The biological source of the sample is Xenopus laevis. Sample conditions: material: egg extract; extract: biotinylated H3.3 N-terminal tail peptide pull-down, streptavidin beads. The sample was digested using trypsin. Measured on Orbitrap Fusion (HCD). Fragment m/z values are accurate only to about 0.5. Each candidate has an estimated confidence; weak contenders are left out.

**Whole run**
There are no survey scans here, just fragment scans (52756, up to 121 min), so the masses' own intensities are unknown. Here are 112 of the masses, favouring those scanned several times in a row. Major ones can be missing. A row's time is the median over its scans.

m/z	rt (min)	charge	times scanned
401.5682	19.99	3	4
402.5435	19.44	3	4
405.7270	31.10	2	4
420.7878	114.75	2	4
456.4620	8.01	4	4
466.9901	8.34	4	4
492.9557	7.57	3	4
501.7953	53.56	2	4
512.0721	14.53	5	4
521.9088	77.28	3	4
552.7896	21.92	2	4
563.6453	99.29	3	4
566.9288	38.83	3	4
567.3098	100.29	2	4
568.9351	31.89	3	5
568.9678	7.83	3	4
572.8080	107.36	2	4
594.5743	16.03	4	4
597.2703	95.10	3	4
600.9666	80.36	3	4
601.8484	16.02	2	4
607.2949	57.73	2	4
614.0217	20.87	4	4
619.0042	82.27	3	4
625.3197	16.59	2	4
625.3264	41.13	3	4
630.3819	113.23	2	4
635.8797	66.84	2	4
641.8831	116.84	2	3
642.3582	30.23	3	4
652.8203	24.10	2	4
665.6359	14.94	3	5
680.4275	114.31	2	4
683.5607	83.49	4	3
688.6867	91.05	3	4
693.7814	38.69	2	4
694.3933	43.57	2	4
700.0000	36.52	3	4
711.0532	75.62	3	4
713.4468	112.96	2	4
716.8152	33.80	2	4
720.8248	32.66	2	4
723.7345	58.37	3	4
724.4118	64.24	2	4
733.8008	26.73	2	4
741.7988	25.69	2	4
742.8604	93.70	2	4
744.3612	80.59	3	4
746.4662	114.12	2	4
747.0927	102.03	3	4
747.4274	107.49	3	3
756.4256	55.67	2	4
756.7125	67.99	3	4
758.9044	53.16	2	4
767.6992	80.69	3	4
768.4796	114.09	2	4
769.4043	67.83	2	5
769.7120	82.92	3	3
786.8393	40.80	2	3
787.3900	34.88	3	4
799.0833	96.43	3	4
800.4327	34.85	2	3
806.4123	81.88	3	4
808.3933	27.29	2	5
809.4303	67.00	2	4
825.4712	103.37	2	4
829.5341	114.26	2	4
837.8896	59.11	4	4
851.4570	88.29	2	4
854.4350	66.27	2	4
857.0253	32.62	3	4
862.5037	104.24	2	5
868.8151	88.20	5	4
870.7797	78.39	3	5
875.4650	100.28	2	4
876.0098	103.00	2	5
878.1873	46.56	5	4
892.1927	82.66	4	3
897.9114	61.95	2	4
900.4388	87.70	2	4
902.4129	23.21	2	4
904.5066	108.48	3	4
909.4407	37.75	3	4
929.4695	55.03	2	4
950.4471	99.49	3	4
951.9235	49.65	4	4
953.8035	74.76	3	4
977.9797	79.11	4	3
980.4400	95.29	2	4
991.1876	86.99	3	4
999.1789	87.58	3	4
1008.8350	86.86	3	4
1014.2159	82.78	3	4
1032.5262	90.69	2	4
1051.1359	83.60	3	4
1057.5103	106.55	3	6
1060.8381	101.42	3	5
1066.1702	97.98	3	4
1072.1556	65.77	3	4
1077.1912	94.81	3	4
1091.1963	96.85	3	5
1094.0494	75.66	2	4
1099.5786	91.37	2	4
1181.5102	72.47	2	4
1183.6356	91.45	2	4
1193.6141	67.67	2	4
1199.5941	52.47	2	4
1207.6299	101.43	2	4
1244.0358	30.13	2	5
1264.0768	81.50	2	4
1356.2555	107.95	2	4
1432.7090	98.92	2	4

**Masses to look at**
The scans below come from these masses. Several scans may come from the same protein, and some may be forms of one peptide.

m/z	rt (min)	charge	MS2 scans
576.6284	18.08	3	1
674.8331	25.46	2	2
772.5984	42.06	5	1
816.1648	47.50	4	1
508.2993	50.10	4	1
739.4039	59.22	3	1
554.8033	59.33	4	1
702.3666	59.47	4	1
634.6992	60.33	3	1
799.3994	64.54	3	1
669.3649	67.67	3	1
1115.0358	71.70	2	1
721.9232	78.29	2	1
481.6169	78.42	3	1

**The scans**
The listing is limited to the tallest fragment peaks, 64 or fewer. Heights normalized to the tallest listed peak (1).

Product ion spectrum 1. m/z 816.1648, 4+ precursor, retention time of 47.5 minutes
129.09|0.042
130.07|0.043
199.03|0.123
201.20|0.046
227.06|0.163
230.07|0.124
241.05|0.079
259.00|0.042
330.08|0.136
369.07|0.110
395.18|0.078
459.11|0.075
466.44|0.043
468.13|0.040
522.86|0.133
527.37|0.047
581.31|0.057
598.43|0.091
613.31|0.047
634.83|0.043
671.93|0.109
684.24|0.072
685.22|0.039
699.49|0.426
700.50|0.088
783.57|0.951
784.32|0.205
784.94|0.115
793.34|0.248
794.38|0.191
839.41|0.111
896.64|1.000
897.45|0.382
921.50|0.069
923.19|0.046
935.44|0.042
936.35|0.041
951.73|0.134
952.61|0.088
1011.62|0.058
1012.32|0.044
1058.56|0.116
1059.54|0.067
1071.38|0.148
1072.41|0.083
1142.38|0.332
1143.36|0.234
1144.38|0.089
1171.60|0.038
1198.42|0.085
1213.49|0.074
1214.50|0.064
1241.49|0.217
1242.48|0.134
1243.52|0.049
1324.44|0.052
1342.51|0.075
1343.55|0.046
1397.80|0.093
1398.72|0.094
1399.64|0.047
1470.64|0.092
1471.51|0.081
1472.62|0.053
What each peak is: y3 +PPR (369.07), y4 +V (468.13), y5 +I (581.31), y7 +PD (793.34), y8 +K (921.50), y9 +H (1058.56), y10 +I (1171.60), y12^2+ +PE (699.49), y14^2+ +PA (783.57), y14^3+ (522.86), y16^2+ +PE (896.64), y25^3+ (935.44), b1 +(ac)-S (130.07), b2 +E (259.00), b3 +A (330.08), b4 +E (459.11), b4^2+ (230.07), b9 (1071.38), b10 +A (1142.38), b11 +V (1241.49), b12 +T (1342.51), b12^2+ (671.93), b13 +Q (1470.64), b14^2+ +P (784.32), b2-H2O (241.05), b12-H2O (1324.44), a6 (684.24), a11 (1213.49), y15-NH3^2+ or y15-H2O^2+ (839.41), y12 or b25^2+ (1397.80), y9 isotope (1059.54), b9 isotope (1072.41), b10 isotope (1143.36), b11 isotope (1242.48), b12 isotope (1343.55), b13 isotope (1471.51)
Potential peptides:
1. (ac)-SEAEPRETEAVTQPEPAPEIHKPDIVPPR 0.99
From: Y-box-binding protein 2-B (ybx2-b, P45441)

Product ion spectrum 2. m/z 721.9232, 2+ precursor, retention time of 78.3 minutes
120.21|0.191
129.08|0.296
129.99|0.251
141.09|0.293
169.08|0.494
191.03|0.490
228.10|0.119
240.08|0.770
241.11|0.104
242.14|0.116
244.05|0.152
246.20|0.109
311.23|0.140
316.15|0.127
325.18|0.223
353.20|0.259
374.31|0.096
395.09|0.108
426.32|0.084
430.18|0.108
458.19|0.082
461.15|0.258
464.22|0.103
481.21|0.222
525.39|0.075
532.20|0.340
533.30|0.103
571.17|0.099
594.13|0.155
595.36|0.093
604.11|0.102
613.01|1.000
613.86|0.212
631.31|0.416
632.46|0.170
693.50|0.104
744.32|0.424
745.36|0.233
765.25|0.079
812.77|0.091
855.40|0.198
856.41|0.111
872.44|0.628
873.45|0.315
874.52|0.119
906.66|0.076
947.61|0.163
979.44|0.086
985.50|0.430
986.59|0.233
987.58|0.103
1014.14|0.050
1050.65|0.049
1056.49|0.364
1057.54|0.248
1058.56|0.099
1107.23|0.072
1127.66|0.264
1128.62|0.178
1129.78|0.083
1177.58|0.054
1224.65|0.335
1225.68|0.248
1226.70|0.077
What each peak is: y2 +VK (246.20), y5 +SGA (461.15), y6 +A (532.20), y7 +V (631.31), y8 +L (744.32), y9 +Q (872.44), y10 +L (985.50), y11 +A (1056.49), y12 +A (1127.66), y13 +P (1224.65), y13^2+ (613.01), b5 (458.19), b6 +L (571.17), y1-H2O (129.08), y2-H2O (228.10), y9-NH3 (855.40), a2 (191.03), a5 (430.18), b3 or y7^2+ (316.15), y6 isotope (533.30), y7 isotope (632.46), y8 isotope (745.36), y9-NH3 isotope (856.41), y9 isotope (873.45), y10 isotope (986.59), y11 isotope (1057.54), y12 isotope (1128.62), y13 isotope (1225.68)
Potential peptides:
1. AFPAALQLVASGAVK 0.99
From: Trifunctional purine biosynthetic protein adenosine-3 (gart.L, A0A1L8HCS3)

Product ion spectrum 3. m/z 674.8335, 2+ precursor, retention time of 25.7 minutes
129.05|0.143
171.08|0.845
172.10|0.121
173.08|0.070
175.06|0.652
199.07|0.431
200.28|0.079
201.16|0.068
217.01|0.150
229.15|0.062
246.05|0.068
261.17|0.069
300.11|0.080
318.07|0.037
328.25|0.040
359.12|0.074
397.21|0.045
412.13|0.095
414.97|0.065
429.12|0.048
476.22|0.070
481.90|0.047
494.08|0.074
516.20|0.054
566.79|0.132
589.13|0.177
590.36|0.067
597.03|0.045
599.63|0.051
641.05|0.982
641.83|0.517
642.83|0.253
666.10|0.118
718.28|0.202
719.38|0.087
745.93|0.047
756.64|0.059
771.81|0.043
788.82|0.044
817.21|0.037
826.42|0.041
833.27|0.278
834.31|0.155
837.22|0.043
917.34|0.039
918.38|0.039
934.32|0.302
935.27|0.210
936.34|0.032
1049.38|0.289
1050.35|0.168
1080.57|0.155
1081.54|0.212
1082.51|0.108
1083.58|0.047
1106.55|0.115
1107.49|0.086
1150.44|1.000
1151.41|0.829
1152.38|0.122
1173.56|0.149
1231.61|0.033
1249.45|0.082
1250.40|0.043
What each peak is: y1 +R (175.06), y2 +A (246.05), y3 +L (359.12), y5 +TE (589.13), y6 +E (718.28), y7 +D (833.27), y8 +T (934.32), y9 +D (1049.38), y10 +T (1150.44), y11 +V (1249.45), b2 +VV (199.07), b3 +T (300.11), b5 +DT (516.20), y8-NH3 (917.34), y10-H2O^2+ (566.79), y11-H2O (1231.61), b4-H2O (397.21), a2 (171.08), y6 isotope (719.38), y7 isotope (834.31), y8 isotope (935.27), y9 isotope (1050.35), y10 isotope (1151.41), y11 isotope (1250.40)
Potential peptides:
1. VVTDTDETELAR 0.99
From: Eukaryotic translation initiation factor 2 subunit 1 (eif2s1, Q7ZTK4)

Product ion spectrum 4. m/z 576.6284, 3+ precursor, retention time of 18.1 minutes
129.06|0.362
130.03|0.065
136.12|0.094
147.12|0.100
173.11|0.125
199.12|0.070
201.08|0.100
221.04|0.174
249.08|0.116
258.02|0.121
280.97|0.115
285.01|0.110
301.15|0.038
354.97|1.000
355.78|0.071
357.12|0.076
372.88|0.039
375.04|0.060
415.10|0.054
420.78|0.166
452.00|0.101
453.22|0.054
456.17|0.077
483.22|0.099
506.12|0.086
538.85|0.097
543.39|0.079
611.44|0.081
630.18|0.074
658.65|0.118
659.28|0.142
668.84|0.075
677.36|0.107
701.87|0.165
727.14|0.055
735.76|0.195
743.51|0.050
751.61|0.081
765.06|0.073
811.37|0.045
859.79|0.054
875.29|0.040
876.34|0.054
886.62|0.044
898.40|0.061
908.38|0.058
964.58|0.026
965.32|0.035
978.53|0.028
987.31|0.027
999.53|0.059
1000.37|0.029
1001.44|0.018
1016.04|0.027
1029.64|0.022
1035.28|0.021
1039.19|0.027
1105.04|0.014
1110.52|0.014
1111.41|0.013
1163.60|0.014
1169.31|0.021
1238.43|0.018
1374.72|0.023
What each peak is: y1 +K (147.12), y3 +AH (354.97), y5 +GA (483.22), y6 +Q (611.44), y8 +SL (811.37), y9 +S (898.40), y10 +T (999.53), y13^2+ +PEQ (677.36), y13^3+ (452.00), y14^2+ +V (727.14), b3 +QFV (375.04), y1-H2O (129.06), b2-H2O (258.02), b3-H2O (357.12), y3 isotope (355.78), y10 isotope (1000.37)
Potential peptides:
1. QFVPEQTSSLQGAAHK 0.99
From: Trifunctional purine biosynthetic protein adenosine-3 (gart.L, A0A1L8HCS3)

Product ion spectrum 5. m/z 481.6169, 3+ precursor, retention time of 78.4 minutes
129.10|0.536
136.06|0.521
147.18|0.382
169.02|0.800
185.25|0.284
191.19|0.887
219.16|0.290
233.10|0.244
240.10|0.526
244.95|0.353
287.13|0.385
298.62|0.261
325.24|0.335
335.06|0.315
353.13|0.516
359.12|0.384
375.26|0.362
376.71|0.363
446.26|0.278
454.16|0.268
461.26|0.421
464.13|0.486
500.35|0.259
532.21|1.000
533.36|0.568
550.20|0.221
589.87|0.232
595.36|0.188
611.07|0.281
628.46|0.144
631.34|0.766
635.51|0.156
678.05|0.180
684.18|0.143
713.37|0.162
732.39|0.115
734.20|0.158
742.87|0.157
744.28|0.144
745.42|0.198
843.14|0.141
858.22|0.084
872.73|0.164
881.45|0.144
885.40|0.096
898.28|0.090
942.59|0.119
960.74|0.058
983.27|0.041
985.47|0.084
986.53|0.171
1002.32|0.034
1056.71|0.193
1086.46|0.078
The same neutral mass as scan 2, in a different charge state and at about the same time. Recurring here: scan 2's y5, y6, y7, y8, y9, y10 and y11.
What each peak is: y1 +K (147.18), y5 (461.26), y6 +A (532.21), y7 +V (631.34), y8 +L (744.28), y9 +Q (872.73), y10 +L (985.47), y11 +A (1056.71), b2 +AF (219.16), y1-H2O (129.10), a2 (191.19)
Potential peptides:
1. AFPAALQLVASGAVK 0.99
From: Trifunctional purine biosynthetic protein adenosine-3 (gart.L, A0A1L8HCS3)

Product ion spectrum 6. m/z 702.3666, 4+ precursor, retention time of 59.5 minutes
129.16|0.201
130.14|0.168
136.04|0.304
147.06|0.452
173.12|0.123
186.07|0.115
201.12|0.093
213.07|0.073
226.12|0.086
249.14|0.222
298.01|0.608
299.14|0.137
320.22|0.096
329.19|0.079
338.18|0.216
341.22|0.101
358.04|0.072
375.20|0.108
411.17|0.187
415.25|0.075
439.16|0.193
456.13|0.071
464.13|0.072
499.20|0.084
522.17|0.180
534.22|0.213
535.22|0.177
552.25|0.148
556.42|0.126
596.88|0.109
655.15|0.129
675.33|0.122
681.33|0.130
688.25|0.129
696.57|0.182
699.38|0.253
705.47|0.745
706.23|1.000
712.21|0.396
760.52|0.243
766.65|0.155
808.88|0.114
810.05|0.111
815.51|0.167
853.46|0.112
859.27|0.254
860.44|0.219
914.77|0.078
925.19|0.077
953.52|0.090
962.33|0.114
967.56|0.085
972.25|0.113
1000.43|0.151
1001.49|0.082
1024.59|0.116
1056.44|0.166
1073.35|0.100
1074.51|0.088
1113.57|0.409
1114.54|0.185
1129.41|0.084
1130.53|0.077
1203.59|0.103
What each peak is: nothing assigned
Potential peptides: none found

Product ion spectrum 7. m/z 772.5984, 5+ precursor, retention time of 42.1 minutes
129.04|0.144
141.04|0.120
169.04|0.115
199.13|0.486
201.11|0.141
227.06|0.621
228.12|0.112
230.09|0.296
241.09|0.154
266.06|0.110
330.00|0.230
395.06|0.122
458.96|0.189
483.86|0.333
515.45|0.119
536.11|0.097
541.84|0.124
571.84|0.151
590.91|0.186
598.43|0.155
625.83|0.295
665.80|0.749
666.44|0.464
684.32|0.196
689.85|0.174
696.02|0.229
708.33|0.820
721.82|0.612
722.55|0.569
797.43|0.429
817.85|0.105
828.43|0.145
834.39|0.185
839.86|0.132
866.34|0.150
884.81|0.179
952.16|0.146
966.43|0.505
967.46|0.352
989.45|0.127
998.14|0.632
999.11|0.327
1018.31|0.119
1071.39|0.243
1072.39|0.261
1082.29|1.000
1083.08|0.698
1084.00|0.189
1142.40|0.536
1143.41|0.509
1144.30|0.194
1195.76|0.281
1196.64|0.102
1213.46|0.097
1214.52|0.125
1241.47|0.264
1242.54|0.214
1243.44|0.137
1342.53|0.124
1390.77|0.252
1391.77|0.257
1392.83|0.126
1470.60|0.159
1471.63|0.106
Against scan 1, this peptide measures about 597.33 Da heavier. Shared peaks include scan 1's b3, b4, b9, b10, b11, b12 and b13. Shifted by that mass, divided by the ion's charge: that scan's y3 to 966.43 (y8 here), y7 to 1390.77 (y12 here), y12^2+ to 998.14 (y17^2+ here), y14^2+ to 1082.29 (y19^2+ here), y14^3+ to 721.82 (y19^3+ here).
What each peak is: y8 (966.43), y8^2+ (483.86), y12 (1390.77), y12^2+ (696.02), y14^2+ +HK (828.43), y17^2+ +PEI (998.14), y17^3+ (665.80), y19^2+ +PA (1082.29), y19^3+ (721.82), y21^3+ +PE (797.43), b3 +(ac)-SEA (330.00), b4 +E (458.96), b9 (1071.39), b9^2+ (536.11), b10 +A (1142.40), b10^2+ (571.84), b11 +V (1241.47), b12 +T (1342.53), b13 +Q (1470.60), y1-H2O (129.04), b2-H2O (241.09), a11 (1213.46), y22^3+ or b15-H2O^2+ (839.86), y8 isotope (967.46), b11 isotope (1242.54), y12 isotope (1391.77), b13 isotope (1471.63)
Potential peptides:
1. (ac)-SEAEPRETEAVTQPEPAPEIHKPDIVPPRNQINK 0.90
From: Y-box-binding protein 2-B (ybx2-b, P45441)

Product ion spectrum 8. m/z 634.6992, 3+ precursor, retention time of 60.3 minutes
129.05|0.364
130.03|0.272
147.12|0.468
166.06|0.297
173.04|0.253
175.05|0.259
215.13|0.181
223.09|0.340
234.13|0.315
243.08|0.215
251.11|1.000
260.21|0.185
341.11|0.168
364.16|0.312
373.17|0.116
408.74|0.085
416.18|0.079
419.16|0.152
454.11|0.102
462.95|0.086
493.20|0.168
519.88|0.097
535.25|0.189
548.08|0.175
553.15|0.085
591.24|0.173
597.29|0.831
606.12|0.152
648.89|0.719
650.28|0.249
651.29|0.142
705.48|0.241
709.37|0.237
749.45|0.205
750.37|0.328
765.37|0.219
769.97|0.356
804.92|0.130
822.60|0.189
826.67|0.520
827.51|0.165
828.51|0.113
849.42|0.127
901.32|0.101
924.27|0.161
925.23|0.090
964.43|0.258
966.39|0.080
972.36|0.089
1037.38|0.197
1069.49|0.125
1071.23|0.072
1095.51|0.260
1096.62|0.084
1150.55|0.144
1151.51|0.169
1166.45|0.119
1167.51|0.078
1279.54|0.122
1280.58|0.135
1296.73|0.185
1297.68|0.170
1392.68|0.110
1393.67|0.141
What each peak is: y1 +K (147.12), y2 +L (260.21), y3 +I (373.17), y11 (1296.73), y11^2+ (648.89), y12^2+ +L (705.48), y13^2+ +E (769.97), y14^2+ +I (826.67), y15^3+ +H (597.29), b2 +IH (251.11), b3 +I (364.16), b4 +E (493.20), b13^2+ (765.37), y1-H2O (129.05), y2-NH3 (243.08), a2 (223.09), y11 isotope (1297.68)
Potential peptides:
1. IHIELPNEQARLDILK 0.99
From: 26S proteasome regulatory subunit 10B (psmc6.L, A0A1L8F9T2)

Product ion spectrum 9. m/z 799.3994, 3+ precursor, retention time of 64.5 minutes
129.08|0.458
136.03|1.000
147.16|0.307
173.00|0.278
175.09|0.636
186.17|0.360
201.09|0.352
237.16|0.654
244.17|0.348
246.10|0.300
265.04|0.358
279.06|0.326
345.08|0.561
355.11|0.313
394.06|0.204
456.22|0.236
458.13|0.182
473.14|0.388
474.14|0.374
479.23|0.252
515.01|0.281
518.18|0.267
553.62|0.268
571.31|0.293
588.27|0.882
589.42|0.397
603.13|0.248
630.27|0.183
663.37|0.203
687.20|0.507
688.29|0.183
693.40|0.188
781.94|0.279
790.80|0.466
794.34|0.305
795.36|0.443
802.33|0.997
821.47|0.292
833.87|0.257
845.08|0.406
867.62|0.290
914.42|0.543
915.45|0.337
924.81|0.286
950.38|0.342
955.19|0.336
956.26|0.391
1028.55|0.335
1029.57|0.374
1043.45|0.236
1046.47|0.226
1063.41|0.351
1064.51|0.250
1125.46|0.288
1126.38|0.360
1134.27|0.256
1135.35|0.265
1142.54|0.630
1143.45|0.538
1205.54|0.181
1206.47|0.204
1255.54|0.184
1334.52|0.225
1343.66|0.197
What each peak is: y1 +R (175.09), y2 +A (246.10), y3 +V (345.08), y3^2+ (173.00), y4 +Q (473.14), y4^2+ (237.16), y5 +D (588.27), y6 +V (687.20), y8 +LN (914.42), y9 +N (1028.55), y9^2+ (515.01), y10 +N (1142.54), y11 +L (1255.54), b2 +YD (279.06), b10^2+ (571.31), y4-NH3 (456.22), y10-NH3 (1125.46), imm. Y (136.03), y5 isotope (589.42), y6 isotope (688.29), y8 isotope (915.45), y10 isotope (1143.45)
Potential peptides:
1. YDFGKETNVSLNNLNVDQVAR 0.99
From: NADH dehydrogenase [ubiquinone] 1 alpha subcomplex subunit 2 (ndufa2.L, A0A1L8GWZ4)

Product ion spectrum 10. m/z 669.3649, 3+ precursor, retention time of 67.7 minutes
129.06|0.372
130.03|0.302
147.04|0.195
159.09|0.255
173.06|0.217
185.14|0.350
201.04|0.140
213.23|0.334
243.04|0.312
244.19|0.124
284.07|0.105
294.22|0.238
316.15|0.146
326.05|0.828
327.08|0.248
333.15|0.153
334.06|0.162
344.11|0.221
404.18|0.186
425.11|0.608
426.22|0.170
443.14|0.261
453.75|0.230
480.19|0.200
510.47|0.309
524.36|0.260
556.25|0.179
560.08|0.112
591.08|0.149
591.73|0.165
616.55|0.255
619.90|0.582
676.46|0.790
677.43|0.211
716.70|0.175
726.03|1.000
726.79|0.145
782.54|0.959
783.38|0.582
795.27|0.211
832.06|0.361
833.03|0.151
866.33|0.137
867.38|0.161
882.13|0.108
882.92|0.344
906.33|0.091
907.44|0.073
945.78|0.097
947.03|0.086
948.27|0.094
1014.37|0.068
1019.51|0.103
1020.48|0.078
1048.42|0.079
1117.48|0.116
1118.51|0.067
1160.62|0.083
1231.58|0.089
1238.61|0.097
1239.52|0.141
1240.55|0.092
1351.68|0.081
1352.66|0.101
What each peak is: y1 +K (147.04), y2 +W (333.15), y3 +A (404.18), y11^2+ (591.73), y12 +G (1238.61), y12^2+ (619.90), y13 +I (1351.68), y13^2+ (676.46), y14^2+ +V (726.03), y15^2+ +L (782.54), y16^2+ +V (832.06), y17^2+ +T (882.92), y18^2+ +E (947.03), b2 +(ac)-AE (243.04), b3 +T (344.11), b4 +V (443.14), b5 +L (556.25), y1-H2O (129.06), b3-H2O (326.05), b4-H2O (425.11), a3 or y2-NH3 (316.15), imm. W (159.09), b4-H2O isotope (426.22)
Potential peptides:
1. (ac)-AETVLVIGGGGREHALAWK 0.99
From: a variant or close relative of Trifunctional purine biosynthetic protein adenosine-3 (gart.L, A0A1L8HCS3)

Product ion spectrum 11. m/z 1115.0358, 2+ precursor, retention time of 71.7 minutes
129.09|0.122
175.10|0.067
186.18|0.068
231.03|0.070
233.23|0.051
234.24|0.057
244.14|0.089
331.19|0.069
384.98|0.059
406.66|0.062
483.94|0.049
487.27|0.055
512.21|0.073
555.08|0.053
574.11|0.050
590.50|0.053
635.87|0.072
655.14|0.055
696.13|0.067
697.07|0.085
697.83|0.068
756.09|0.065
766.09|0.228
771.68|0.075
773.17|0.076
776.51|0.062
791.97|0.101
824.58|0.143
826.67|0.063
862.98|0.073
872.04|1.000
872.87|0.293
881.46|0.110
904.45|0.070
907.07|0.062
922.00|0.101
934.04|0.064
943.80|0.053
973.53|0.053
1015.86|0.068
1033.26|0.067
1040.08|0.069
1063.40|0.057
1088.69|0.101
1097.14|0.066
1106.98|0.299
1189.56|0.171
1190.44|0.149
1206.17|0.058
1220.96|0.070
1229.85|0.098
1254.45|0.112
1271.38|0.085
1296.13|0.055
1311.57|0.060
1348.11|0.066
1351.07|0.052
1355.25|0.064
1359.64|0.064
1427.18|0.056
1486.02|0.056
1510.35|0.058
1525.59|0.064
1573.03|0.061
What each peak is: y1 +R (175.10), y2 +R (331.19), y7 (904.45), y10 +GLD (1189.56), y13^2+ +ILD (766.09), y15^2+ +PD (872.04), b2 +NA (186.18), b5 +VSD (487.27), b15 (1525.59), precursor-NH3^2+ (1106.98), y10 isotope (1190.44)
Potential peptides:
1. NAVSDPDILDGLDLSEDERR 0.90
From: Eukaryotic translation initiation factor 2 subunit 1 (eif2s1, Q7ZTK4)

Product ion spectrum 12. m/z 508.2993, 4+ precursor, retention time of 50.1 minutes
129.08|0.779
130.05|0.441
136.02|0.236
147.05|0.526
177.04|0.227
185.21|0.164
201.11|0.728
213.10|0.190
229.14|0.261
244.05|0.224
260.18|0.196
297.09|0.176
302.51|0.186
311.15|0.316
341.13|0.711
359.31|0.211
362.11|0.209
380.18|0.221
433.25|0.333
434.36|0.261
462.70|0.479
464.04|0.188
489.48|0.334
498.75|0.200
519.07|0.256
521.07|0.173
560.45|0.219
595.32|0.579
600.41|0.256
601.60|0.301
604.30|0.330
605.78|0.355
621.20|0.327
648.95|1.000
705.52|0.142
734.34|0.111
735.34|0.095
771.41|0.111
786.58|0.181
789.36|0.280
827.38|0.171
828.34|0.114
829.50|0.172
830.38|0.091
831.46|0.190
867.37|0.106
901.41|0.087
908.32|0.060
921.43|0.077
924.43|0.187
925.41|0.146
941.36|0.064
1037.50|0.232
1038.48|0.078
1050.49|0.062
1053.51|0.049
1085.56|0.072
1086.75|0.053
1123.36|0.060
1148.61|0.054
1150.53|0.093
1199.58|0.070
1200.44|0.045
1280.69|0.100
Compared with scan 8, the neutral mass is about 128.09 Da heavier. The peaks in common include that scan's y1, y2, y11^2+ and y12^2+. Shifted by that mass, divided by the ion's charge: that scan's b4 to 621.20 (b5 here), b13^2+ to 829.50 (b14^2+ here).
What each peak is: y1 +K (147.05), y2 +L (260.18), y9 (1085.56), y10 +N (1199.58), y10^2+ (600.41), y11^2+ +P (648.95), y11^3+ (433.25), y12^2+ +L (705.52), b5 (621.20), b5^2+ (311.15), b6 +L (734.34), b7 +P (831.46), b14^2+ (829.50), y1-H2O (129.08), b3-NH3 (362.11), b5-NH3 (604.30), b10^2+ or y5 (601.60), y9 isotope (1086.75), y10 isotope (1200.44)
Potential peptides:
1. KIHIELPNEQARLDILK 0.99
From: 26S proteasome regulatory subunit 10B (psmc6.L, A0A1L8F9T2)

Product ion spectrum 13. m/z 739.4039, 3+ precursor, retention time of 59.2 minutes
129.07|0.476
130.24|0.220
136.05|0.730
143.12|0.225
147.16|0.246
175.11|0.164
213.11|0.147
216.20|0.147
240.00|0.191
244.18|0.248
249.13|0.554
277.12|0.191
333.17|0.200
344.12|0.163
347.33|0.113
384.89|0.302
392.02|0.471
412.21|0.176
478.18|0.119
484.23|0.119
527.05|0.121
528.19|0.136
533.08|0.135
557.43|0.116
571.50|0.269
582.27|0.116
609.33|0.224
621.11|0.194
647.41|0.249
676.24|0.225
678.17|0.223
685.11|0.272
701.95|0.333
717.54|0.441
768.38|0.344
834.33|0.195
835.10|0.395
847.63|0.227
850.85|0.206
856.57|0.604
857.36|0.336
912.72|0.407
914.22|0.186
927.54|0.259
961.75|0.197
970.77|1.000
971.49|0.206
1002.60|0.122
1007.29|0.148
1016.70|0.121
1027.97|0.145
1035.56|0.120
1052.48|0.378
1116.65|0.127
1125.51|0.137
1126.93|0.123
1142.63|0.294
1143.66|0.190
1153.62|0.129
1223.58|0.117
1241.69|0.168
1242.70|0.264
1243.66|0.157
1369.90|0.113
What each peak is: y1 +K (147.16), y3 +GE (333.17), y8 (927.54), y10 +NT (1142.63), y11 +V (1241.69), y12 +K (1369.90), y14^3+ +VQ (533.08), y15^2+ +D (856.57), y16^3+ +I (609.33), y17^2+ +D (970.77), y18^2+ +Y (1052.48), b2 +LY (277.12), b17^2+ (971.49), b18^2+ +E (1035.56), y1-H2O (129.07), y5-NH3 (528.19), a2 (249.13), b12^2+ or y18^3+ (701.95), y15-H2O^2+ or b7 (847.63), imm. Y (136.05), y10 isotope (1143.66)
Potential peptides:
1. LYDIDVQKVNTLIRPDGEK 0.99
From: Large ribosomal subunit protein uL23 (rpl23a.L, A0A1L8H4S4)

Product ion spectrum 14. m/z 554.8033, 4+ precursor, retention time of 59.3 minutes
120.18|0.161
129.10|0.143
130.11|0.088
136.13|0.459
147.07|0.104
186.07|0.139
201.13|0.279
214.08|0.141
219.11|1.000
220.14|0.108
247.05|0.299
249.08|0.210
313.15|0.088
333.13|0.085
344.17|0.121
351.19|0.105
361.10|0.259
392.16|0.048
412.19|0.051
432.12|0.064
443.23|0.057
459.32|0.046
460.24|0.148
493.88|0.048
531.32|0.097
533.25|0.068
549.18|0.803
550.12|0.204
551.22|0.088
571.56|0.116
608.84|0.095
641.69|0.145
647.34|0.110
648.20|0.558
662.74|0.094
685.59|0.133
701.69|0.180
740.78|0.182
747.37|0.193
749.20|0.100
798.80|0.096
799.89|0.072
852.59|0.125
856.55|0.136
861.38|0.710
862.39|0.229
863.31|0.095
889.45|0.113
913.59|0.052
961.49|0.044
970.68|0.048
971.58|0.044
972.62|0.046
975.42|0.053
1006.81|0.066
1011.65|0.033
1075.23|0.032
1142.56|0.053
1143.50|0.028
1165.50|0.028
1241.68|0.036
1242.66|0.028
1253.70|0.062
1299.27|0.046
Same neutral mass as scan 13, in a different charge state and at about the same time. Shared peaks include that scan's y1, y3, y10, y11, y14^3+, y15^2+ and y17^2+.
What each peak is: y1 +K (147.07), y3 +GE (333.13), y6^2+ +RPD (351.19), y10 (1142.56), y11 +V (1241.68), y12^2+ +K (685.59), y14^2+ +VQ (798.80), y14^3+ (533.25), y15^2+ +D (856.55), y17^2+ +DI (970.68), b3 +LYD (392.16), b8 (975.42), y1-H2O (129.10), y9-NH3 (1011.65), y17-H2O^2+ (961.49), a2 (249.08), y15^3+ or y10^2+ (571.56), imm. Y (136.13), y10 isotope (1143.50), y11 isotope (1242.66)
Potential peptides:
1. LYDIDVQKVNTLIRPDGEK 0.99
From: Large ribosomal subunit protein uL23 (rpl23a.L, A0A1L8H4S4)

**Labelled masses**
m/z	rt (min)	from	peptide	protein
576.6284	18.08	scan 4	QFVPEQTSSLQGAAHK	gart.L
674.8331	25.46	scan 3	VVTDTDETELAR	eif2s1
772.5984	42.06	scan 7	(ac)-SEAEPRETEAVTQPEPAPEIHKPDIVPPRNQINK	ybx2-b
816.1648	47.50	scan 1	(ac)-SEAEPRETEAVTQPEPAPEIHKPDIVPPR	ybx2-b
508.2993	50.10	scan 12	KIHIELPNEQARLDILK	psmc6.L
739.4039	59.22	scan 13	LYDIDVQKVNTLIRPDGEK	rpl23a.L
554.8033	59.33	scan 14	LYDIDVQKVNTLIRPDGEK	rpl23a.L
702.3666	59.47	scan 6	unknown	-
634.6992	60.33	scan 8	IHIELPNEQARLDILK	psmc6.L
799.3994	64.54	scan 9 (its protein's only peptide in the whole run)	YDFGKETNVSLNNLNVDQVAR	ndufa2.L (rests on one peptide)
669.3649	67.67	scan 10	(ac)-AETVLVIGGGGREHALAWK	a variant or close relative of gart.L
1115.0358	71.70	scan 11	NAVSDPDILDGLDLSEDERR	eif2s1
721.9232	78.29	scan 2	AFPAALQLVASGAVK	gart.L
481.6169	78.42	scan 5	AFPAALQLVASGAVK	gart.L

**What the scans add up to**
- Scans 1 and 7: 2 peptides of Y-box-binding protein 2-B (ybx2-b, P45441). These scans cover residues 2-35 of its 324 residues.
- Scans 2, 4, 5 and 10: 3 peptides of Trifunctional purine biosynthetic protein adenosine-3 (gart.L, A0A1L8HCS3) or of its close relatives.
- Scans 3 and 11: 2 peptides of Eukaryotic translation initiation factor 2 subunit 1 (eif2s1, Q7ZTK4). These scans cover residues 155-174 and 277-288 of its 315 residues.
- Scans 8 and 12: 2 peptides of 26S proteasome regulatory subunit 10B (psmc6.L, A0A1L8F9T2). These scans cover residues 312-328 of its 403 residues.